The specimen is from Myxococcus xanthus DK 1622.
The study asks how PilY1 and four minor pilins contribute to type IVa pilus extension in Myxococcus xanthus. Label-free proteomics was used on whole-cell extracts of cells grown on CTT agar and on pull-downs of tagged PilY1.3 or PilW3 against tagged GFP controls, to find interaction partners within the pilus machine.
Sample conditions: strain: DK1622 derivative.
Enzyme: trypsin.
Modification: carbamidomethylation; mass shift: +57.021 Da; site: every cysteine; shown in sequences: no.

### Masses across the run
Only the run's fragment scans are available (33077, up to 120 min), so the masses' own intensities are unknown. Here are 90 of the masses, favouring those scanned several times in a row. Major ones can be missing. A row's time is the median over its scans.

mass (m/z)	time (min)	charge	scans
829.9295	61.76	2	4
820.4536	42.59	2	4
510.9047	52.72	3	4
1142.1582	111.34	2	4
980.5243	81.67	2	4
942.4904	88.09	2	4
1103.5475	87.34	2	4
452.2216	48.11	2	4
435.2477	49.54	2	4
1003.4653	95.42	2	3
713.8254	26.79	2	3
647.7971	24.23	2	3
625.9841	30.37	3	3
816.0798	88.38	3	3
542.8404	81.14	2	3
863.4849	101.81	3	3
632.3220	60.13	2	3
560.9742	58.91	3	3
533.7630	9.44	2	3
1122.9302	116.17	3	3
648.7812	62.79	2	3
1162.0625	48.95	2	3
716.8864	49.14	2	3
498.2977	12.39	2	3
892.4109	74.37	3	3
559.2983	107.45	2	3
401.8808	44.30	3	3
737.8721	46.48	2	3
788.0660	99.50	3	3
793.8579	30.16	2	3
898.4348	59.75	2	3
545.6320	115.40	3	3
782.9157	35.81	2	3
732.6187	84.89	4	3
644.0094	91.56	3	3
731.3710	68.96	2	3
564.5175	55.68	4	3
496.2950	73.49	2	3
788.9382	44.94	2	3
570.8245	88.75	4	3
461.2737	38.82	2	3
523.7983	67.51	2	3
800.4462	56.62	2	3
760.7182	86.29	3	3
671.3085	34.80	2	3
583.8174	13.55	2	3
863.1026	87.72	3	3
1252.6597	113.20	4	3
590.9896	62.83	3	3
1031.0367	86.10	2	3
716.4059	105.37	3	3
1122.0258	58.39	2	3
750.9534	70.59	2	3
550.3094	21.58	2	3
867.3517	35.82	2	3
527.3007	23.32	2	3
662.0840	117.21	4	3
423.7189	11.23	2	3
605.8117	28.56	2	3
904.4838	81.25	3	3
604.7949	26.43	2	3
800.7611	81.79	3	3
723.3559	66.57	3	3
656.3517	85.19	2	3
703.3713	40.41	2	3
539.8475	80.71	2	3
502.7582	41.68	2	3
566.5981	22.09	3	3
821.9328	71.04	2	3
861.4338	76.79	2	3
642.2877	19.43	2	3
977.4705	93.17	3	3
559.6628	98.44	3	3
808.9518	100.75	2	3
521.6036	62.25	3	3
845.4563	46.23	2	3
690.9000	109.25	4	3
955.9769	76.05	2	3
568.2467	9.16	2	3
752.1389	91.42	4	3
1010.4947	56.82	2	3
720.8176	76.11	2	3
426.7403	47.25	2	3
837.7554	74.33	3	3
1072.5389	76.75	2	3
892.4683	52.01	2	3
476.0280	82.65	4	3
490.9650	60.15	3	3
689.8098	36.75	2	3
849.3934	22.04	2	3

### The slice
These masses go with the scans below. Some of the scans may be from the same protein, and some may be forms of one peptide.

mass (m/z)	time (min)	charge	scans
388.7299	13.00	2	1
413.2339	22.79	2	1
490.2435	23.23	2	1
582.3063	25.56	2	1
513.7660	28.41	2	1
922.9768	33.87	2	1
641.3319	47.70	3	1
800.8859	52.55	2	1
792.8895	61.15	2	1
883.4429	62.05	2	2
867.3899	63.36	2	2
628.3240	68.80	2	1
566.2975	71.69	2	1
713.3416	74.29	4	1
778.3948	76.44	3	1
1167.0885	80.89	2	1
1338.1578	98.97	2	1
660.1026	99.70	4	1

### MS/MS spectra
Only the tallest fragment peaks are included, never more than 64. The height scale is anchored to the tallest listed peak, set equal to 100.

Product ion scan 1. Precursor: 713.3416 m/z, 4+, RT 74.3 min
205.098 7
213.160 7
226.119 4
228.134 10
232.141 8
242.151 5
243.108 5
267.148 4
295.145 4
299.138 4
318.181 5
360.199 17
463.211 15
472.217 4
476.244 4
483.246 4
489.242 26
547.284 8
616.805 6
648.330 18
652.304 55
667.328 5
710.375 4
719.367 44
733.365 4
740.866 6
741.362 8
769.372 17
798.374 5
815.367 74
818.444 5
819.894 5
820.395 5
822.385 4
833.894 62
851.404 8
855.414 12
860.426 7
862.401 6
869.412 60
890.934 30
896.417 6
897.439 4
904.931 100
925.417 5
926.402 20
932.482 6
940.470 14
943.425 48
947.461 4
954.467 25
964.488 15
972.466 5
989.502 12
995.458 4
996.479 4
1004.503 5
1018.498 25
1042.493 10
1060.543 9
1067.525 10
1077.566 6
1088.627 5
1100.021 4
Fragment assignments:
- y2, 232.141
- y3, 360.199
- y4, 489.242
- y5, 652.304
- y6, 815.367
- y7, 943.425
- y7 2+, 472.217
- y8, 1042.493
- b6, 733.365
- b7, 862.401
- b10 2+, 616.805
- b11 2+, 667.328
- b12 2+, 740.866
- b13 2+, 769.372
- b14 2+, 833.894
- b15 2+, 869.412
- b16 2+, 904.931
- b17 2+, 954.467
- b18 2+, 1018.498
- b19 2+, 1100.021
- y7-H2O, 925.417
- y7-NH3, 926.402
- y7-H2O 2+, 463.211
- b16-NH3 2+, 896.417
- int. FG, 205.098
- int. VQ, 228.134
- int. AAV, 242.151
- b12 2+ M+1, 741.362
Top candidate: RFNSVEEVRDTFGEAAVQYYEQGR
P(correct): 99%
Probable co-eluting peptide: KNFQGFELIAGNVATAEATR (3+, m/z 713.04): y4 476.244, y5 547.284, y6 648.330, y7 719.367, b7 851.404, y9 932.482, b8 964.488, y10 989.502, y11 1060.543, b9 1077.566

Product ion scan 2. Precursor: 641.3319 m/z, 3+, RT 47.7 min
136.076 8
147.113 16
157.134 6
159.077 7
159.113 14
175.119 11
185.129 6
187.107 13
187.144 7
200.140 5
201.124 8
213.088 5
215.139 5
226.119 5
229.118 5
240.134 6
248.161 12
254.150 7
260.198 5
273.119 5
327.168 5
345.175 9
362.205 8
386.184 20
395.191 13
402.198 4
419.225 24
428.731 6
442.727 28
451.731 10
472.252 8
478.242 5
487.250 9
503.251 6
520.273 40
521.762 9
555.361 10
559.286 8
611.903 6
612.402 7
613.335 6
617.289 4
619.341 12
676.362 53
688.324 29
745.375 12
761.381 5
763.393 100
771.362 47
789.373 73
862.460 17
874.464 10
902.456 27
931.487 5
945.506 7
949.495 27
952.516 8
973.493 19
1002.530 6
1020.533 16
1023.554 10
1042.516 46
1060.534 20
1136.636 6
Fragment assignments:
- y1, 147.113
- y2, 248.161
- y3, 362.205
- y4, 419.225
- y5, 520.273
- y6, 619.341
- y7, 676.362
- y8, 763.393
- y9, 862.460
- y10, 949.495
- y11, 1020.533
- b4, 472.252
- b5, 559.286
- b6, 688.324
- b7, 789.373
- b7 2+, 395.191
- b8, 902.456
- b8 2+, 451.731
- b9, 973.493
- b9 2+, 487.250
- b10, 1060.534
- y3-NH3, 345.175
- y4-NH3, 402.198
- y5-NH3, 503.251
- y10-H2O, 931.487
- y11-H2O, 1002.530
- b7-H2O, 771.362
- b7-H2O 2+, 386.184
- b8-H2O 2+, 442.727
- b9-H2O 2+, 478.242
- b10-H2O, 1042.516
- b10-H2O 2+, 521.762
- a7, 761.381
- a8, 874.464
- a9, 945.506
- int. LA-CO, 157.134
- int. AS, 159.077
- int. SV-CO, 159.113
- int. LA, 185.129
- int. SV, 187.107
- int. TL-CO, 187.144
- int. LS, 201.124
- int. TL, 215.139
- int. DL, 229.118
- int. TGN, 273.119
Top candidate: RDLSSETLASVSGVTGNTK
P(correct): 99%

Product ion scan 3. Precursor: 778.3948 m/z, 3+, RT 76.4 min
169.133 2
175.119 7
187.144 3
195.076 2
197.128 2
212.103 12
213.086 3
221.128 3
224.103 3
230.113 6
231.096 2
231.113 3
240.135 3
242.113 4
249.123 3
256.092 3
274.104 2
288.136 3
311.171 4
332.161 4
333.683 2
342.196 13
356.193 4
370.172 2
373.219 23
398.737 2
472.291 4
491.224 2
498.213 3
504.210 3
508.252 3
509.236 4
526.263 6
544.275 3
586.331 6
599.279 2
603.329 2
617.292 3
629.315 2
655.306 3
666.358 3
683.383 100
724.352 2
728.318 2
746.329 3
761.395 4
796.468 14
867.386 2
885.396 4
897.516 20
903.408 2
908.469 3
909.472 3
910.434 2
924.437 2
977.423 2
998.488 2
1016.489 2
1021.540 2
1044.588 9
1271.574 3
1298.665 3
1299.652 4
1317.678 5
Fragment assignments:
- y1, 175.119
- y3, 373.219
- y4, 472.291
- y5, 586.331
- y6, 683.383
- y6 2+, 342.196
- y7, 796.468
- y7 2+, 398.737
- y8, 897.516
- y9, 1044.588
- y12, 1317.678
- b6, 544.275
- b9, 903.408
- b10, 1016.489
- y3-NH3, 356.193
- y6-NH3, 666.358
- y6-NH3 2+, 333.683
- b3-H2O, 242.113
- b4-H2O, 370.172
- b6-H2O, 526.263
- b7-H2O, 655.306
- b9-H2O, 885.396
- b10-H2O, 998.488
- b13-H2O, 1271.574
- int. VP-CO, 169.133
- int. VP, 197.128
- int. PN, 212.103
- int. ET-H2O, 213.086
- int. TF-CO, 221.128
- int. TQ, 230.113
- int. ET, 231.096
- int. TF-H2O, 231.113
- int. TF, 249.123
- int. DGT-H2O, 256.092
- int. DGT, 274.104
- int. PNV, 311.171
Top candidate: GTTQGVETELDGTFTLPNVPTR
P(correct): 99%

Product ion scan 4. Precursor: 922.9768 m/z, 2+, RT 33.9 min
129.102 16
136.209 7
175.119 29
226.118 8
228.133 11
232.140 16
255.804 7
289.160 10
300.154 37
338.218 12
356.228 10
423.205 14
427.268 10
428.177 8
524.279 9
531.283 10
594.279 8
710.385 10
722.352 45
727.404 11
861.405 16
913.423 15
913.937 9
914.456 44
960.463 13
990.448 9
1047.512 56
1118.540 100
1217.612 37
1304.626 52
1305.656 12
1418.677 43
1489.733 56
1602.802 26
Fragment assignments:
- y1, 175.119
- y2, 289.160
- y4, 531.283
- y7, 861.405
- y8, 960.463
- y9, 1047.512
- y10, 1118.540
- y11, 1217.612
- y12, 1304.626
- y13, 1418.677
- y14, 1489.733
- y15, 1602.802
- b3, 356.228
- b4, 427.268
- b7, 727.404
- b14 2+, 722.352
- b2-NH3, 226.118
- b3-H2O, 338.218
- b5-NH3, 524.279
- b7-NH3, 710.385
- p-NH3 2+, 914.456
- int. NL, 228.133
Top candidate: KNLANSVASVNSEEINR
P(correct): 99%

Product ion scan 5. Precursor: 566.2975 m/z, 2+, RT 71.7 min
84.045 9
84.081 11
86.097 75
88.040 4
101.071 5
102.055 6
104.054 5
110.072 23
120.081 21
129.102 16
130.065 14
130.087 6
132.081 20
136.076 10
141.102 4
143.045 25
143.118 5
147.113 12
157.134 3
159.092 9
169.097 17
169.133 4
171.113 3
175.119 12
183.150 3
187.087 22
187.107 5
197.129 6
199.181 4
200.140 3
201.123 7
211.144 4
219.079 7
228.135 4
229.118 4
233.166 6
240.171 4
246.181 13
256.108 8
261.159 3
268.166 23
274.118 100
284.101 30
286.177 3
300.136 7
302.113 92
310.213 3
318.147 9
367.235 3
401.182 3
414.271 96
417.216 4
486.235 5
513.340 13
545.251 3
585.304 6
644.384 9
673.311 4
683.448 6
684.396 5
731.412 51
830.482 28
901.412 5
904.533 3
Fragment assignments:
- y1, 147.113
- y2, 246.181
- y4, 414.271
- y5, 513.340
- y6, 644.384
- y7, 731.412
- y8, 830.482
- b2, 302.113
- b3, 401.182
- y1-H2O, 129.102
- y1-NH3, 130.087
- b2-H2O, 284.101
- a1, 88.040
- a2, 274.118
- int. PA-CO, 141.102
- int. AV-CO, 143.118
- int. PA, 169.097
- int. VP-CO, 169.133
- int. AV, 171.113
- int. VS, 187.107
- int. VP, 197.129
- int. SM, 219.079
- int. VPA, 268.166
- int. VSM-H2O, 300.136
- int. VSM, 318.147
- int. VPAV, 367.235
- int. VSMV, 417.216
- K-NH3 immonium, 84.081
- M immonium, 104.054
- W immonium, 159.092
Top candidate: DWVSMVPAVK
P(correct): 99%

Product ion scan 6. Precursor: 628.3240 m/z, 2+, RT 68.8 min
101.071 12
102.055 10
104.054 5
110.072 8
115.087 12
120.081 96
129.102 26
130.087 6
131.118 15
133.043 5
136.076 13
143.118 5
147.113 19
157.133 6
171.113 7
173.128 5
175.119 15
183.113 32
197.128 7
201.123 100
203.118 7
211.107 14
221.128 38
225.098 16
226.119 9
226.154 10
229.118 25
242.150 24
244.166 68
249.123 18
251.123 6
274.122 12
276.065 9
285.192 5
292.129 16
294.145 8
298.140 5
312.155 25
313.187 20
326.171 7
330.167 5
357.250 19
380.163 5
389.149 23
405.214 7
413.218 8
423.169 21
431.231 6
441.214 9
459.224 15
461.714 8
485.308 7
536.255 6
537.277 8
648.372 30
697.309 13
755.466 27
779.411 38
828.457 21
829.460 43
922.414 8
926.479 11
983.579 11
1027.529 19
Fragment assignments:
- y1, 147.113
- y2, 244.166
- y3, 357.250
- y4, 485.308
- y5, 648.372
- y6, 779.411
- y7, 926.479
- y8, 1027.529
- b2, 229.118
- b3, 330.167
- y1-H2O, 129.102
- y1-NH3, 130.087
- y2-H2O, 226.154
- b2-H2O, 211.107
- b3-H2O, 312.155
- b4-H2O, 459.224
- a1, 102.055
- a2, 201.123
- int. TF-CO, 221.128
- int. QL, 242.150
- int. TF, 249.123
- int. YQ, 292.129
- int. TFM, 380.163
- int. YQL, 405.214
- int. MYQ, 423.169
- int. MYQL, 536.255
- Q immonium, 101.071
- M immonium, 104.054
- F immonium, 120.081
- Y immonium, 136.076
Top candidate: EVTFMYQLPK
P(correct): 99%

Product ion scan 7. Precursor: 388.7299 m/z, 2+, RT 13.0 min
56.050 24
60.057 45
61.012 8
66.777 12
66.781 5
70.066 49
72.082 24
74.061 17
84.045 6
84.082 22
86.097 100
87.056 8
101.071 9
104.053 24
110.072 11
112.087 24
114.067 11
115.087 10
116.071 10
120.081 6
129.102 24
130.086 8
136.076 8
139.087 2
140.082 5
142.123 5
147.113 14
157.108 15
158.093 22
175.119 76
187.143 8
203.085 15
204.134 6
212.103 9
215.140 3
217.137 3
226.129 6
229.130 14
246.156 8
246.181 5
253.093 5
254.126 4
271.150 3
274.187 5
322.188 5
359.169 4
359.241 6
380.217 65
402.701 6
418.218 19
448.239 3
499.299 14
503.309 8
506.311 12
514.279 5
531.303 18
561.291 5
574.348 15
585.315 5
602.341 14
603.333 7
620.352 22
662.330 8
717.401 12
Fragment assignments:
- y1, 175.119
- y2, 246.156
- y3, 359.241
- y4, 506.311
- y6, 620.352
- b3, 271.150
- b4, 418.218
- b5, 531.303
- b6, 602.341
- y1-H2O, 157.108
- y1-NH3, 158.093
- y2-NH3, 229.130
- y6-NH3, 603.333
- b3-NH3, 254.126
- b5-NH3, 514.279
- b6-NH3, 585.315
- a5, 503.309
- a6, 574.348
- p-NH3 2+, 380.217
- L/I immonium, 86.097
- R-NH3 immonium, 112.087
- F immonium, 120.081
Top candidate: RGGFLAR
P(correct): 99%

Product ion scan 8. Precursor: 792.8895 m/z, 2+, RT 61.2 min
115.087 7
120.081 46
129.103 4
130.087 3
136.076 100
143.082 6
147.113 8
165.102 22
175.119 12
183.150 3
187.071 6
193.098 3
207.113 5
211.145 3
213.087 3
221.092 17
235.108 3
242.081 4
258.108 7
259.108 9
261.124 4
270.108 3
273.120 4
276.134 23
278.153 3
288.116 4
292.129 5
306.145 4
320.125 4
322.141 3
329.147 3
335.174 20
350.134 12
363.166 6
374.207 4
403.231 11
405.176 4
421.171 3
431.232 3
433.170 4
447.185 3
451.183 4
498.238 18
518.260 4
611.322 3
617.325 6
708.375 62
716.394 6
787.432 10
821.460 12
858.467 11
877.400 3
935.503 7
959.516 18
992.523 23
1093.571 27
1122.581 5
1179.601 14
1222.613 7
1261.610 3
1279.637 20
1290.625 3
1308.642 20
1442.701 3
Fragment assignments:
- y1, 147.113
- y2, 278.153
- y3, 335.174
- y4, 498.238
- y5, 611.322
- y6, 708.375
- y7, 821.460
- y8, 935.503
- y9, 992.523
- y10, 1093.571
- y11, 1222.613
- y12, 1279.637
- y13, 1442.701
- b2, 143.082
- b3, 306.145
- b4, 363.166
- b9, 877.400
- y1-H2O, 129.103
- y1-NH3, 130.087
- y2-NH3, 261.124
- a2, 115.087
- int. LP-CO, 183.150
- int. GE, 187.071
- int. YG-CO, 193.098
- int. AY-CO, 207.113
- int. LP, 211.145
- int. YG, 221.092
- int. AY, 235.108
- int. TGN, 273.120
- int. AYG, 292.129
- int. YGE, 350.134
- int. PLY, 374.207
- int. AYGE, 421.171
- int. PLYG, 431.232
- int. YGET, 451.183
- Y immonium, 136.076
Top candidate: AAYGETGNLPLYGMK
P(correct): 99%

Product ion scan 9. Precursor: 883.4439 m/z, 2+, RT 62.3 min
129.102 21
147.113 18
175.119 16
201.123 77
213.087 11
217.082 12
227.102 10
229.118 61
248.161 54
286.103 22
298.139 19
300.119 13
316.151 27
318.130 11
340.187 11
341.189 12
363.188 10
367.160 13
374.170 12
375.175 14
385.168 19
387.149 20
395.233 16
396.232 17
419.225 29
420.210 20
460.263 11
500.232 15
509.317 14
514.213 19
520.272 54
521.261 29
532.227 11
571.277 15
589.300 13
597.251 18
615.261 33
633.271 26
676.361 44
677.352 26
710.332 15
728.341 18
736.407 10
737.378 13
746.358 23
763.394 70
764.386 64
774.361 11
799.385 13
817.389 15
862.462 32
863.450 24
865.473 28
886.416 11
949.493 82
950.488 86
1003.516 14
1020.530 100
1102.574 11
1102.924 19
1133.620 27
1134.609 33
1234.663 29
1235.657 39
Against scan 2, this peptide measures about 156.10 Da lighter. The peaks in common include scan 2's y2, y4, y5, y7, y8, y9, y10 and y11. Shifted by that mass: scan 2's b4 to 316.151 (b3 here), b6 to 532.227 (b5 here), b7 to 633.271 (b6 here), b8 to 746.358 (b7 here), b9 to 817.389 (b8 here).
Fragment assignments:
- y1, 147.113
- y2, 248.161
- y4, 419.225
- y5, 520.272
- y7, 676.361
- y8, 763.394
- y9, 862.462
- y10, 949.493
- y11, 1020.530
- y12, 1133.620
- y13, 1234.663
- b2, 229.118
- b3, 316.151
- b5, 532.227
- b6, 633.271
- b7, 746.358
- b8, 817.389
- y1-H2O, 129.102
- b3-H2O, 298.139
- b4-H2O, 385.168
- b5-H2O, 514.213
- b6-H2O, 615.261
- b7-H2O, 728.341
- b8-H2O, 799.385
- b9-H2O, 886.416
- a2, 201.123
- int. SE, 217.082
- int. SET-H2O, 300.119
- int. SET, 318.130
- y13 M+1, 1235.657
Top candidate: DLSSETLASVSGVTGNTK
P(correct): 99%

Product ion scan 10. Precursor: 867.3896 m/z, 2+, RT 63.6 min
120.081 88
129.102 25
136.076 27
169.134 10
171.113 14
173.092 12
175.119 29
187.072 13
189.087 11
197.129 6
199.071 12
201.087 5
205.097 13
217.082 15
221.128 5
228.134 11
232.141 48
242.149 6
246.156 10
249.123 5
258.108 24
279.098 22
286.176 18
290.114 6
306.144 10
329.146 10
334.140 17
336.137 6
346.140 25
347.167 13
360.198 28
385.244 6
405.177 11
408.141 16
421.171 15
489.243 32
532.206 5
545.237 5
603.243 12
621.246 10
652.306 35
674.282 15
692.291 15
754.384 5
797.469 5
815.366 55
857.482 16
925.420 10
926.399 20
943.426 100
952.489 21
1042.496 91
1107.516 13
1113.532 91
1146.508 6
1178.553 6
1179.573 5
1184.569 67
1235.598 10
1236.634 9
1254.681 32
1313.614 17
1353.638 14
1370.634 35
Compared with scan 1, this peptide measures about 1116.57 Da lighter. The peaks in common include that scan's y2, y3, y4, y5, y6, y7 and y8.
Fragment assignments:
- y1, 175.119
- y2, 232.141
- y3, 360.198
- y4, 489.243
- y5, 652.306
- y6, 815.366
- y7, 943.426
- y8, 1042.496
- y9, 1113.532
- y10, 1184.569
- y11, 1313.614
- y12, 1370.634
- b2, 217.082
- b4, 421.171
- b6, 621.246
- b7, 692.291
- y7-H2O, 925.420
- y7-NH3, 926.399
- b2-H2O, 199.071
- b3-H2O, 346.140
- b5-H2O, 532.206
- b6-H2O, 603.243
- b7-H2O, 674.282
- a2, 189.087
- int. AV, 171.113
- int. EA-CO, 173.092
- int. GE, 187.072
- int. EA, 201.087
- int. FG, 205.097
- int. TF-CO, 221.128
- int. VQ, 228.134
- int. AAV, 242.149
- int. TF, 249.123
- int. EQ, 258.108
- int. TFG, 306.144
- int. GEAA, 329.146
- int. FGE, 334.140
- int. FGEA, 405.177
- F immonium, 120.081
- Y immonium, 136.076
Top candidate: DTFGEAAVQYYEQGR
P(correct): 99%

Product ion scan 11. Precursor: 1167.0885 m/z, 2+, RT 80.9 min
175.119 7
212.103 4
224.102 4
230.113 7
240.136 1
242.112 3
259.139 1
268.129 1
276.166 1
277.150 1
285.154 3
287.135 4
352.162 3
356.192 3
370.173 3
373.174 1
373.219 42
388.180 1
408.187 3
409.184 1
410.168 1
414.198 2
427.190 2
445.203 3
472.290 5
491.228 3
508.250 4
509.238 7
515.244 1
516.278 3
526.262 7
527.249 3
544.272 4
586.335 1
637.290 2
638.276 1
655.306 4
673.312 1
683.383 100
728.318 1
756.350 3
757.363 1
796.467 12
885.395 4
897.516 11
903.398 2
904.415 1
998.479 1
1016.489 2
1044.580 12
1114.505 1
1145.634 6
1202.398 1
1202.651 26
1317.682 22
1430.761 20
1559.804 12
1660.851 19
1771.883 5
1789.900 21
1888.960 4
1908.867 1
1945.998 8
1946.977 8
Same neutral mass as scan 3, at another charge, but 4 min later. The peaks in common include scan 3's y3, y4, y5, y6, y7, y8, y9 and y12.
Fragment assignments:
- y1, 175.119
- y2, 276.166
- y3, 373.219
- y4, 472.290
- y5, 586.335
- y6, 683.383
- y7, 796.467
- y8, 897.516
- y9, 1044.580
- y10, 1145.634
- y11, 1202.651
- y12, 1317.682
- y13, 1430.761
- y14, 1559.804
- y15, 1660.851
- y16, 1789.900
- y17, 1888.960
- y18, 1945.998
- b4, 388.180
- b5, 445.203
- b6, 544.272
- b7, 673.312
- b9, 903.398
- b10, 1016.489
- y2-NH3, 259.139
- y3-NH3, 356.192
- y16-H2O, 1771.883
- b3-H2O, 242.112
- b4-H2O, 370.173
- b5-H2O, 427.190
- b6-H2O, 526.262
- b6-NH3, 527.249
- b7-H2O, 655.306
- b8-H2O, 756.350
- b9-H2O, 885.395
- b10-H2O, 998.479
- a6, 516.278
- int. PN, 212.103
- int. TQ, 230.113
- int. QGV, 285.154
- int. TQG, 287.135
- int. QGVE, 414.198
Top candidate: GTTQGVETELDGTFTLPNVPTR
P(correct): 99%

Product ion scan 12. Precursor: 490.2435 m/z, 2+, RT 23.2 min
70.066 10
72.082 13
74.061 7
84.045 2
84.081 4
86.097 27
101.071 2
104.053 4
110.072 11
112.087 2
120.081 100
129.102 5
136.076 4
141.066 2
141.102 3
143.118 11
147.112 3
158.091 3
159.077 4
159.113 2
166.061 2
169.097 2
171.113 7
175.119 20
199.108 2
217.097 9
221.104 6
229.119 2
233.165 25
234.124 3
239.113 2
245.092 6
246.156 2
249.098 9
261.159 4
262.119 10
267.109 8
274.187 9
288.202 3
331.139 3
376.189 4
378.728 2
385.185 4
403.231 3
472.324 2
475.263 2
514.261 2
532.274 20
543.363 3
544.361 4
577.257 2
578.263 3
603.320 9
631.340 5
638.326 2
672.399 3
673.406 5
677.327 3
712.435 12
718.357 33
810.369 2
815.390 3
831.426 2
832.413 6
Fragment assignments:
- y1, 175.119
- y2, 274.187
- y3, 403.231
- y4, 532.274
- y5, 631.340
- y7, 832.413
- b2, 262.119
- b5, 577.257
- y1-NH3, 158.091
- y4-H2O, 514.261
- y7-NH3, 815.390
- b2-NH3, 245.092
- b3-H2O, 331.139
- a2, 234.124
- int. VE, 229.119
- V immonium, 72.082
- E-H2O immonium, 84.045
- R-NH3 immonium, 112.087
- F immonium, 120.081
Top candidate: FNSVEEVR
P(correct): 90%

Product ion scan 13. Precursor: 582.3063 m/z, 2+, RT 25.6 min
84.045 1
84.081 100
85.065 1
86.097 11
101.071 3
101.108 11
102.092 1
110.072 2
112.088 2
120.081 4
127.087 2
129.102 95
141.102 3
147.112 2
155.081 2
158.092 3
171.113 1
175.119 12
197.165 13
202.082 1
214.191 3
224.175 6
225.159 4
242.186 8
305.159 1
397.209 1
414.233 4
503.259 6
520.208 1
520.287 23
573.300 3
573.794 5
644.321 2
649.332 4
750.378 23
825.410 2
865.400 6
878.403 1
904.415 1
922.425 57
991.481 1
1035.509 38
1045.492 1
Fragment assignments:
- y1, 175.119
- y4, 520.287
- y5, 649.332
- y6, 750.378
- y7, 865.400
- y8, 922.425
- y9, 1035.509
- b2, 242.186
- b4, 414.233
- b6, 644.321
- y1-NH3, 158.092
- y2-NH3, 305.159
- y4-NH3, 503.259
- y8-H2O, 904.415
- b2-H2O, 224.175
- b2-NH3, 225.159
- b4-NH3, 397.209
- a1, 101.108
- a2, 214.191
- p-H2O 2+, 573.300
- p-NH3 2+, 573.794
- int. LG, 171.113
- E-H2O immonium, 84.045
- K-NH3 immonium, 84.081
- L/I immonium, 86.097
- R-NH3 immonium, 112.088
- F immonium, 120.081
Top candidate: KLGDTEPTFR
P(correct): 50%
Other possibilities: KIGDTEPTFR (50%)
These differ only by I and L, which have the same mass.

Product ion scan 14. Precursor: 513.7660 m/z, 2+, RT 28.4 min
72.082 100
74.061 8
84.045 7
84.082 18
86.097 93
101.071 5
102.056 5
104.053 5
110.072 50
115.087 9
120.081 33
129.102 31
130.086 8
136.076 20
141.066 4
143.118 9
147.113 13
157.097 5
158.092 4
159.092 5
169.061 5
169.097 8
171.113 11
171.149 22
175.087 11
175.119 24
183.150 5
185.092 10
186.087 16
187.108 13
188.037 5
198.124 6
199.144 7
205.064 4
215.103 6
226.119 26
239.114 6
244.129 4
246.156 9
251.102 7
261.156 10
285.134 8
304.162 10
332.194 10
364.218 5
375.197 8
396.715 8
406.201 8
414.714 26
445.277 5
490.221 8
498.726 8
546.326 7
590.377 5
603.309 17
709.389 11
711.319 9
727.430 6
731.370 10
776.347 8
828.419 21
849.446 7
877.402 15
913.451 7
Fragment assignments:
- y1, 147.113
- y2, 261.156
- y3, 332.194
- y4, 445.277
- y5, 546.326
- y6, 709.389
- y8, 913.451
- b2, 171.113
- y1-H2O, 129.102
- y1-NH3, 130.086
- y2-NH3, 244.129
- y8-CH4SO, 849.446
- a2, 143.118
- T immonium, 74.061
- K-NH3 immonium, 84.082
- L/I immonium, 86.097
- M immonium, 104.053
- Y immonium, 136.076
Top candidate: LGM(+15.99)YTLANK
P(correct): 90%
Other possibilities: LGM(+15.99)YTALNK (10%)
Different peptides fit this precursor.
Probable co-eluting peptide: VVPQIDEAR (2+, m/z 513.78): y1 175.119, b2 199.144, y2 246.156, y3 375.197, y5 603.309, y6 731.370, y7 828.419

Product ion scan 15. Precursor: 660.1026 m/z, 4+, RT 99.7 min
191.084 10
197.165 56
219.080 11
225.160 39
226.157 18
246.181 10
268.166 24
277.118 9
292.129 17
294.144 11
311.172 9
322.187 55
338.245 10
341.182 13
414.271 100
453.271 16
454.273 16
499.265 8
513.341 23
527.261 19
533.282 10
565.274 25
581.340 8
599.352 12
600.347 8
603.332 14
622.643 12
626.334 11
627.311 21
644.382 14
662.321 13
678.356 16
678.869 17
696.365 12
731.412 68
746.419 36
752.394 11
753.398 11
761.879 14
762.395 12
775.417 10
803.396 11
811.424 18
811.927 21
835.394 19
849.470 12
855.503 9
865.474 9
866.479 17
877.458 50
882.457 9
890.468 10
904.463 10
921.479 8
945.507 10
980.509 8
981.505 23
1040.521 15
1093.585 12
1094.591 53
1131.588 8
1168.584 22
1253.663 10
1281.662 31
Against scan 5, this peptide measures about 1505.80 Da heavier. Shared peaks include that scan's y2, y4, y5, y6 and y7.
Fragment assignments:
- y2, 246.181
- y4, 414.271
- y5, 513.341
- y6, 644.382
- y7, 731.412
- y10, 1131.588
- y12 2+, 678.869
- b5, 599.352
- b6, 746.419
- b7, 877.458
- b8, 1040.521
- b9, 1168.584
- b10, 1281.662
- b13 2+, 811.424
- b14 2+, 904.463
- y21-H2O 2+, 1253.663
- b5-H2O, 581.340
- a7, 849.470
- int. VPA, 268.166
- int. PKD, 341.182
- int. PKDW, 527.261
- int. PKDWV, 626.334
- b13 2+ M+1, 811.927
Top candidate: LREVTFMYQLPKDWVSMVPAVK
P(correct): 99%
Probable co-eluting peptide: NPVM(+15.99)MLDEIDKLGADFR (3+, m/z 660.66): b3 311.172, y2 322.187, y5 565.274, y6 678.356, y8 921.479

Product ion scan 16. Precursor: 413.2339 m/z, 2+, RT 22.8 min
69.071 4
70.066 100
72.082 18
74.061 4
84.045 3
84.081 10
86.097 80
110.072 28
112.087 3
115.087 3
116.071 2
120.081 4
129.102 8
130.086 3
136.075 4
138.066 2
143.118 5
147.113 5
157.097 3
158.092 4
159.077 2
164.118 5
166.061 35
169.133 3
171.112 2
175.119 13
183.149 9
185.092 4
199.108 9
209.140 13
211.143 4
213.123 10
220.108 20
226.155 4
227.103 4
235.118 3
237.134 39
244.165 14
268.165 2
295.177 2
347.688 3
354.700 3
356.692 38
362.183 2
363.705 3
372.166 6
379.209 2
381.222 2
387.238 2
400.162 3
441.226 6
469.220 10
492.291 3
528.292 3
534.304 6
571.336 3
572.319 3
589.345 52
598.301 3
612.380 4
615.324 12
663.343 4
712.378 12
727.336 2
Fragment assignments:
- y1, 147.113
- y2, 244.165
- y3, 381.222
- y4, 528.292
- y5, 615.324
- y6, 712.378
- y6 2+, 356.692
- b2, 211.143
- y1-H2O, 129.102
- y1-NH3, 130.086
- y2-H2O, 226.155
- y5-NH3, 598.301
- y6-H2O 2+, 347.688
- a2, 183.149
- int. PS-CO, 157.097
- int. PS, 185.092
- int. HP, 235.118
- int. SFH, 372.166
- int. PSFH, 469.220
- P immonium, 70.066
- K-NH3 immonium, 84.081
- L/I immonium, 86.097
- H immonium, 110.072
- F immonium, 120.081
Top candidate: IPSFHPK
P(correct): 99%

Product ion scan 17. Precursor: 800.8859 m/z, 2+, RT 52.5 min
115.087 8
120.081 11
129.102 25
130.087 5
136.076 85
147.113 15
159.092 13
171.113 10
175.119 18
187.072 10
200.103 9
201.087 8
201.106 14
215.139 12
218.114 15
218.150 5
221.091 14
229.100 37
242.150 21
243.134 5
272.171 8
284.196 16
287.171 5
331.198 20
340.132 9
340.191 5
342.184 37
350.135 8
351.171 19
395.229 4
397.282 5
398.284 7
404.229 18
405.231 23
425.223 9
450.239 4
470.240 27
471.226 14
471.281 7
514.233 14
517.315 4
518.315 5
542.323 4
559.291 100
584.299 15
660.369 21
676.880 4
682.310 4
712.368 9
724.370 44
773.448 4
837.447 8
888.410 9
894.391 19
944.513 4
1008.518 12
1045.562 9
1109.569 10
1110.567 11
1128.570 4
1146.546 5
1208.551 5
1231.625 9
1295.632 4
Relative to scan 8, this peptide measures about 15.99 Da heavier. Shared peaks include scan 8's y1. Shifted by that mass: scan 8's y3 to 351.171, y4 to 514.233, y6 to 724.370, y7 to 837.447, y9 to 1008.518.
Fragment assignments:
- y1, 147.113
- y3, 351.171
- y4, 514.233
- y6, 724.370
- y7, 837.447
- y9, 1008.518
- y10, 1109.569
- y12, 1295.632
- y1-H2O, 129.102
- y1-NH3, 130.087
- y3-CH4SO, 287.171
- y6-CH4SO, 660.369
- y10-CH4SO, 1045.562
- y12-CH4SO, 1231.625
- a2, 115.087
- int. YGE, 350.135
- Y immonium, 136.076
- y10 M+1, 1110.567
Top candidate: AAYGETGNLPLYGM(+15.99)K
P(correct): 99%

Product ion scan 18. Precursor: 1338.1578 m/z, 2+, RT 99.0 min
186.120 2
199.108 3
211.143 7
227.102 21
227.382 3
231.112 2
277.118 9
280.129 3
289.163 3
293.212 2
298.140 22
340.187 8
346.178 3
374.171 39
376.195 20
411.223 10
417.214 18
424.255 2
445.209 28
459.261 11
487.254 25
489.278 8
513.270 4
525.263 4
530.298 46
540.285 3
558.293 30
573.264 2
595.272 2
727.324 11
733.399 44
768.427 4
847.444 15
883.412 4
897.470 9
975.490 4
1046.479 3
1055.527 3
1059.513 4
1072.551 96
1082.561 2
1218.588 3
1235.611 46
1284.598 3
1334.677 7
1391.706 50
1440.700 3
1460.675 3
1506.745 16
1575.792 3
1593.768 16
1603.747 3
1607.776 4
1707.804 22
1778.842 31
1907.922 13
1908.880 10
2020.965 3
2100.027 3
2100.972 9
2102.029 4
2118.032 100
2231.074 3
Fragment assignments:
- y2, 289.163
- y3, 376.195
- y4, 489.278
- y6, 733.399
- y7, 847.444
- y8, 975.490
- y9, 1072.551
- y10, 1235.611
- y11, 1334.677
- y12, 1391.706
- y13, 1506.745
- y14, 1593.768
- y15, 1707.804
- y16, 1778.842
- y18, 2020.965
- y19, 2118.032
- y19 2+, 1059.513
- y20, 2231.074
- b3, 298.140
- b4, 445.209
- b5, 558.293
- b7, 768.427
- b8, 897.470
- b10, 1082.561
- b12, 1284.598
- b14, 1440.700
- b15, 1603.747
- y9-NH3, 1055.527
- y10-NH3, 1218.588
- y19-H2O, 2100.027
- y19-NH3, 2100.972
- b3-H2O, 280.129
- b5-H2O, 540.285
- a4, 417.214
- a5, 530.298
- int. PE-CO, 199.108
- int. LP, 211.143
- int. PE, 227.102
- int. EF, 277.118
- int. PLE, 340.187
- int. PEF, 374.171
- int. PLEA, 411.223
- int. PEFL, 487.254
- int. PLEAN, 525.263
Top candidate: APEFLPLEANSDGVYPQNPFLSNR
P(correct): 99%

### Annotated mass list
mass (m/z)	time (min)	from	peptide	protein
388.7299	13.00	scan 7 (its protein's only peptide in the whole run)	RGGFLAR	histidine kinase (A0A7Y4IKM0) (rests on one peptide)
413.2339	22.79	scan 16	IPSFHPK	TonB-dependent receptor (Q1D365)
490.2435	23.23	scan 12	FNSVEEVR	TonB-dependent receptor (Q1D365)
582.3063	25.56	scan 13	KLGDTEPTFR (I or L uncertain)	TonB-dependent receptor (Q1D365)
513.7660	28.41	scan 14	LGM(+15.99)YTLANK	TonB-dependent receptor (Q1D365)
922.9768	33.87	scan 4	KNLANSVASVNSEEINR	TonB-dependent receptor (Q1D365)
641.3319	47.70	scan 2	RDLSSETLASVSGVTGNTK	TonB-dependent receptor (Q1D365)
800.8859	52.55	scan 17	AAYGETGNLPLYGM(+15.99)K	TonB-dependent receptor (Q1D365)
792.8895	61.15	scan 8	AAYGETGNLPLYGMK	TonB-dependent receptor (Q1D365)
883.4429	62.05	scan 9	DLSSETLASVSGVTGNTK	TonB-dependent receptor (Q1D365)
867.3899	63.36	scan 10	DTFGEAAVQYYEQGR	TonB-dependent receptor (Q1D365)
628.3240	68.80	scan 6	EVTFMYQLPK	TonB-dependent receptor (Q1D365)
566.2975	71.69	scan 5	DWVSMVPAVK	TonB-dependent receptor (Q1D365)
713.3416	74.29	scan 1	RFNSVEEVRDTFGEAAVQYYEQGR	TonB-dependent receptor (Q1D365)
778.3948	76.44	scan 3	GTTQGVETELDGTFTLPNVPTR	TonB-dependent receptor (Q1D365)
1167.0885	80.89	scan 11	GTTQGVETELDGTFTLPNVPTR	TonB-dependent receptor (Q1D365)
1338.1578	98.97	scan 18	APEFLPLEANSDGVYPQNPFLSNR	TonB-dependent receptor (Q1D365)
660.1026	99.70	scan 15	LREVTFMYQLPKDWVSMVPAVK	TonB-dependent receptor (Q1D365)

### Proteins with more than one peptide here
- Scans 1, 2, 3, 4, 5, 6, 8, 9, 10, 11, 12, 13, 14, 15, 16, 17 and 18: 15 peptides of TonB-dependent receptor (MXAN_4746, Q1D365). These scans cover residues 28-49, 98-114, 253-261, 266-289, 301-319, 389-412, 609-615, 623-637, 801-810 and 880-901 of its 956 residues.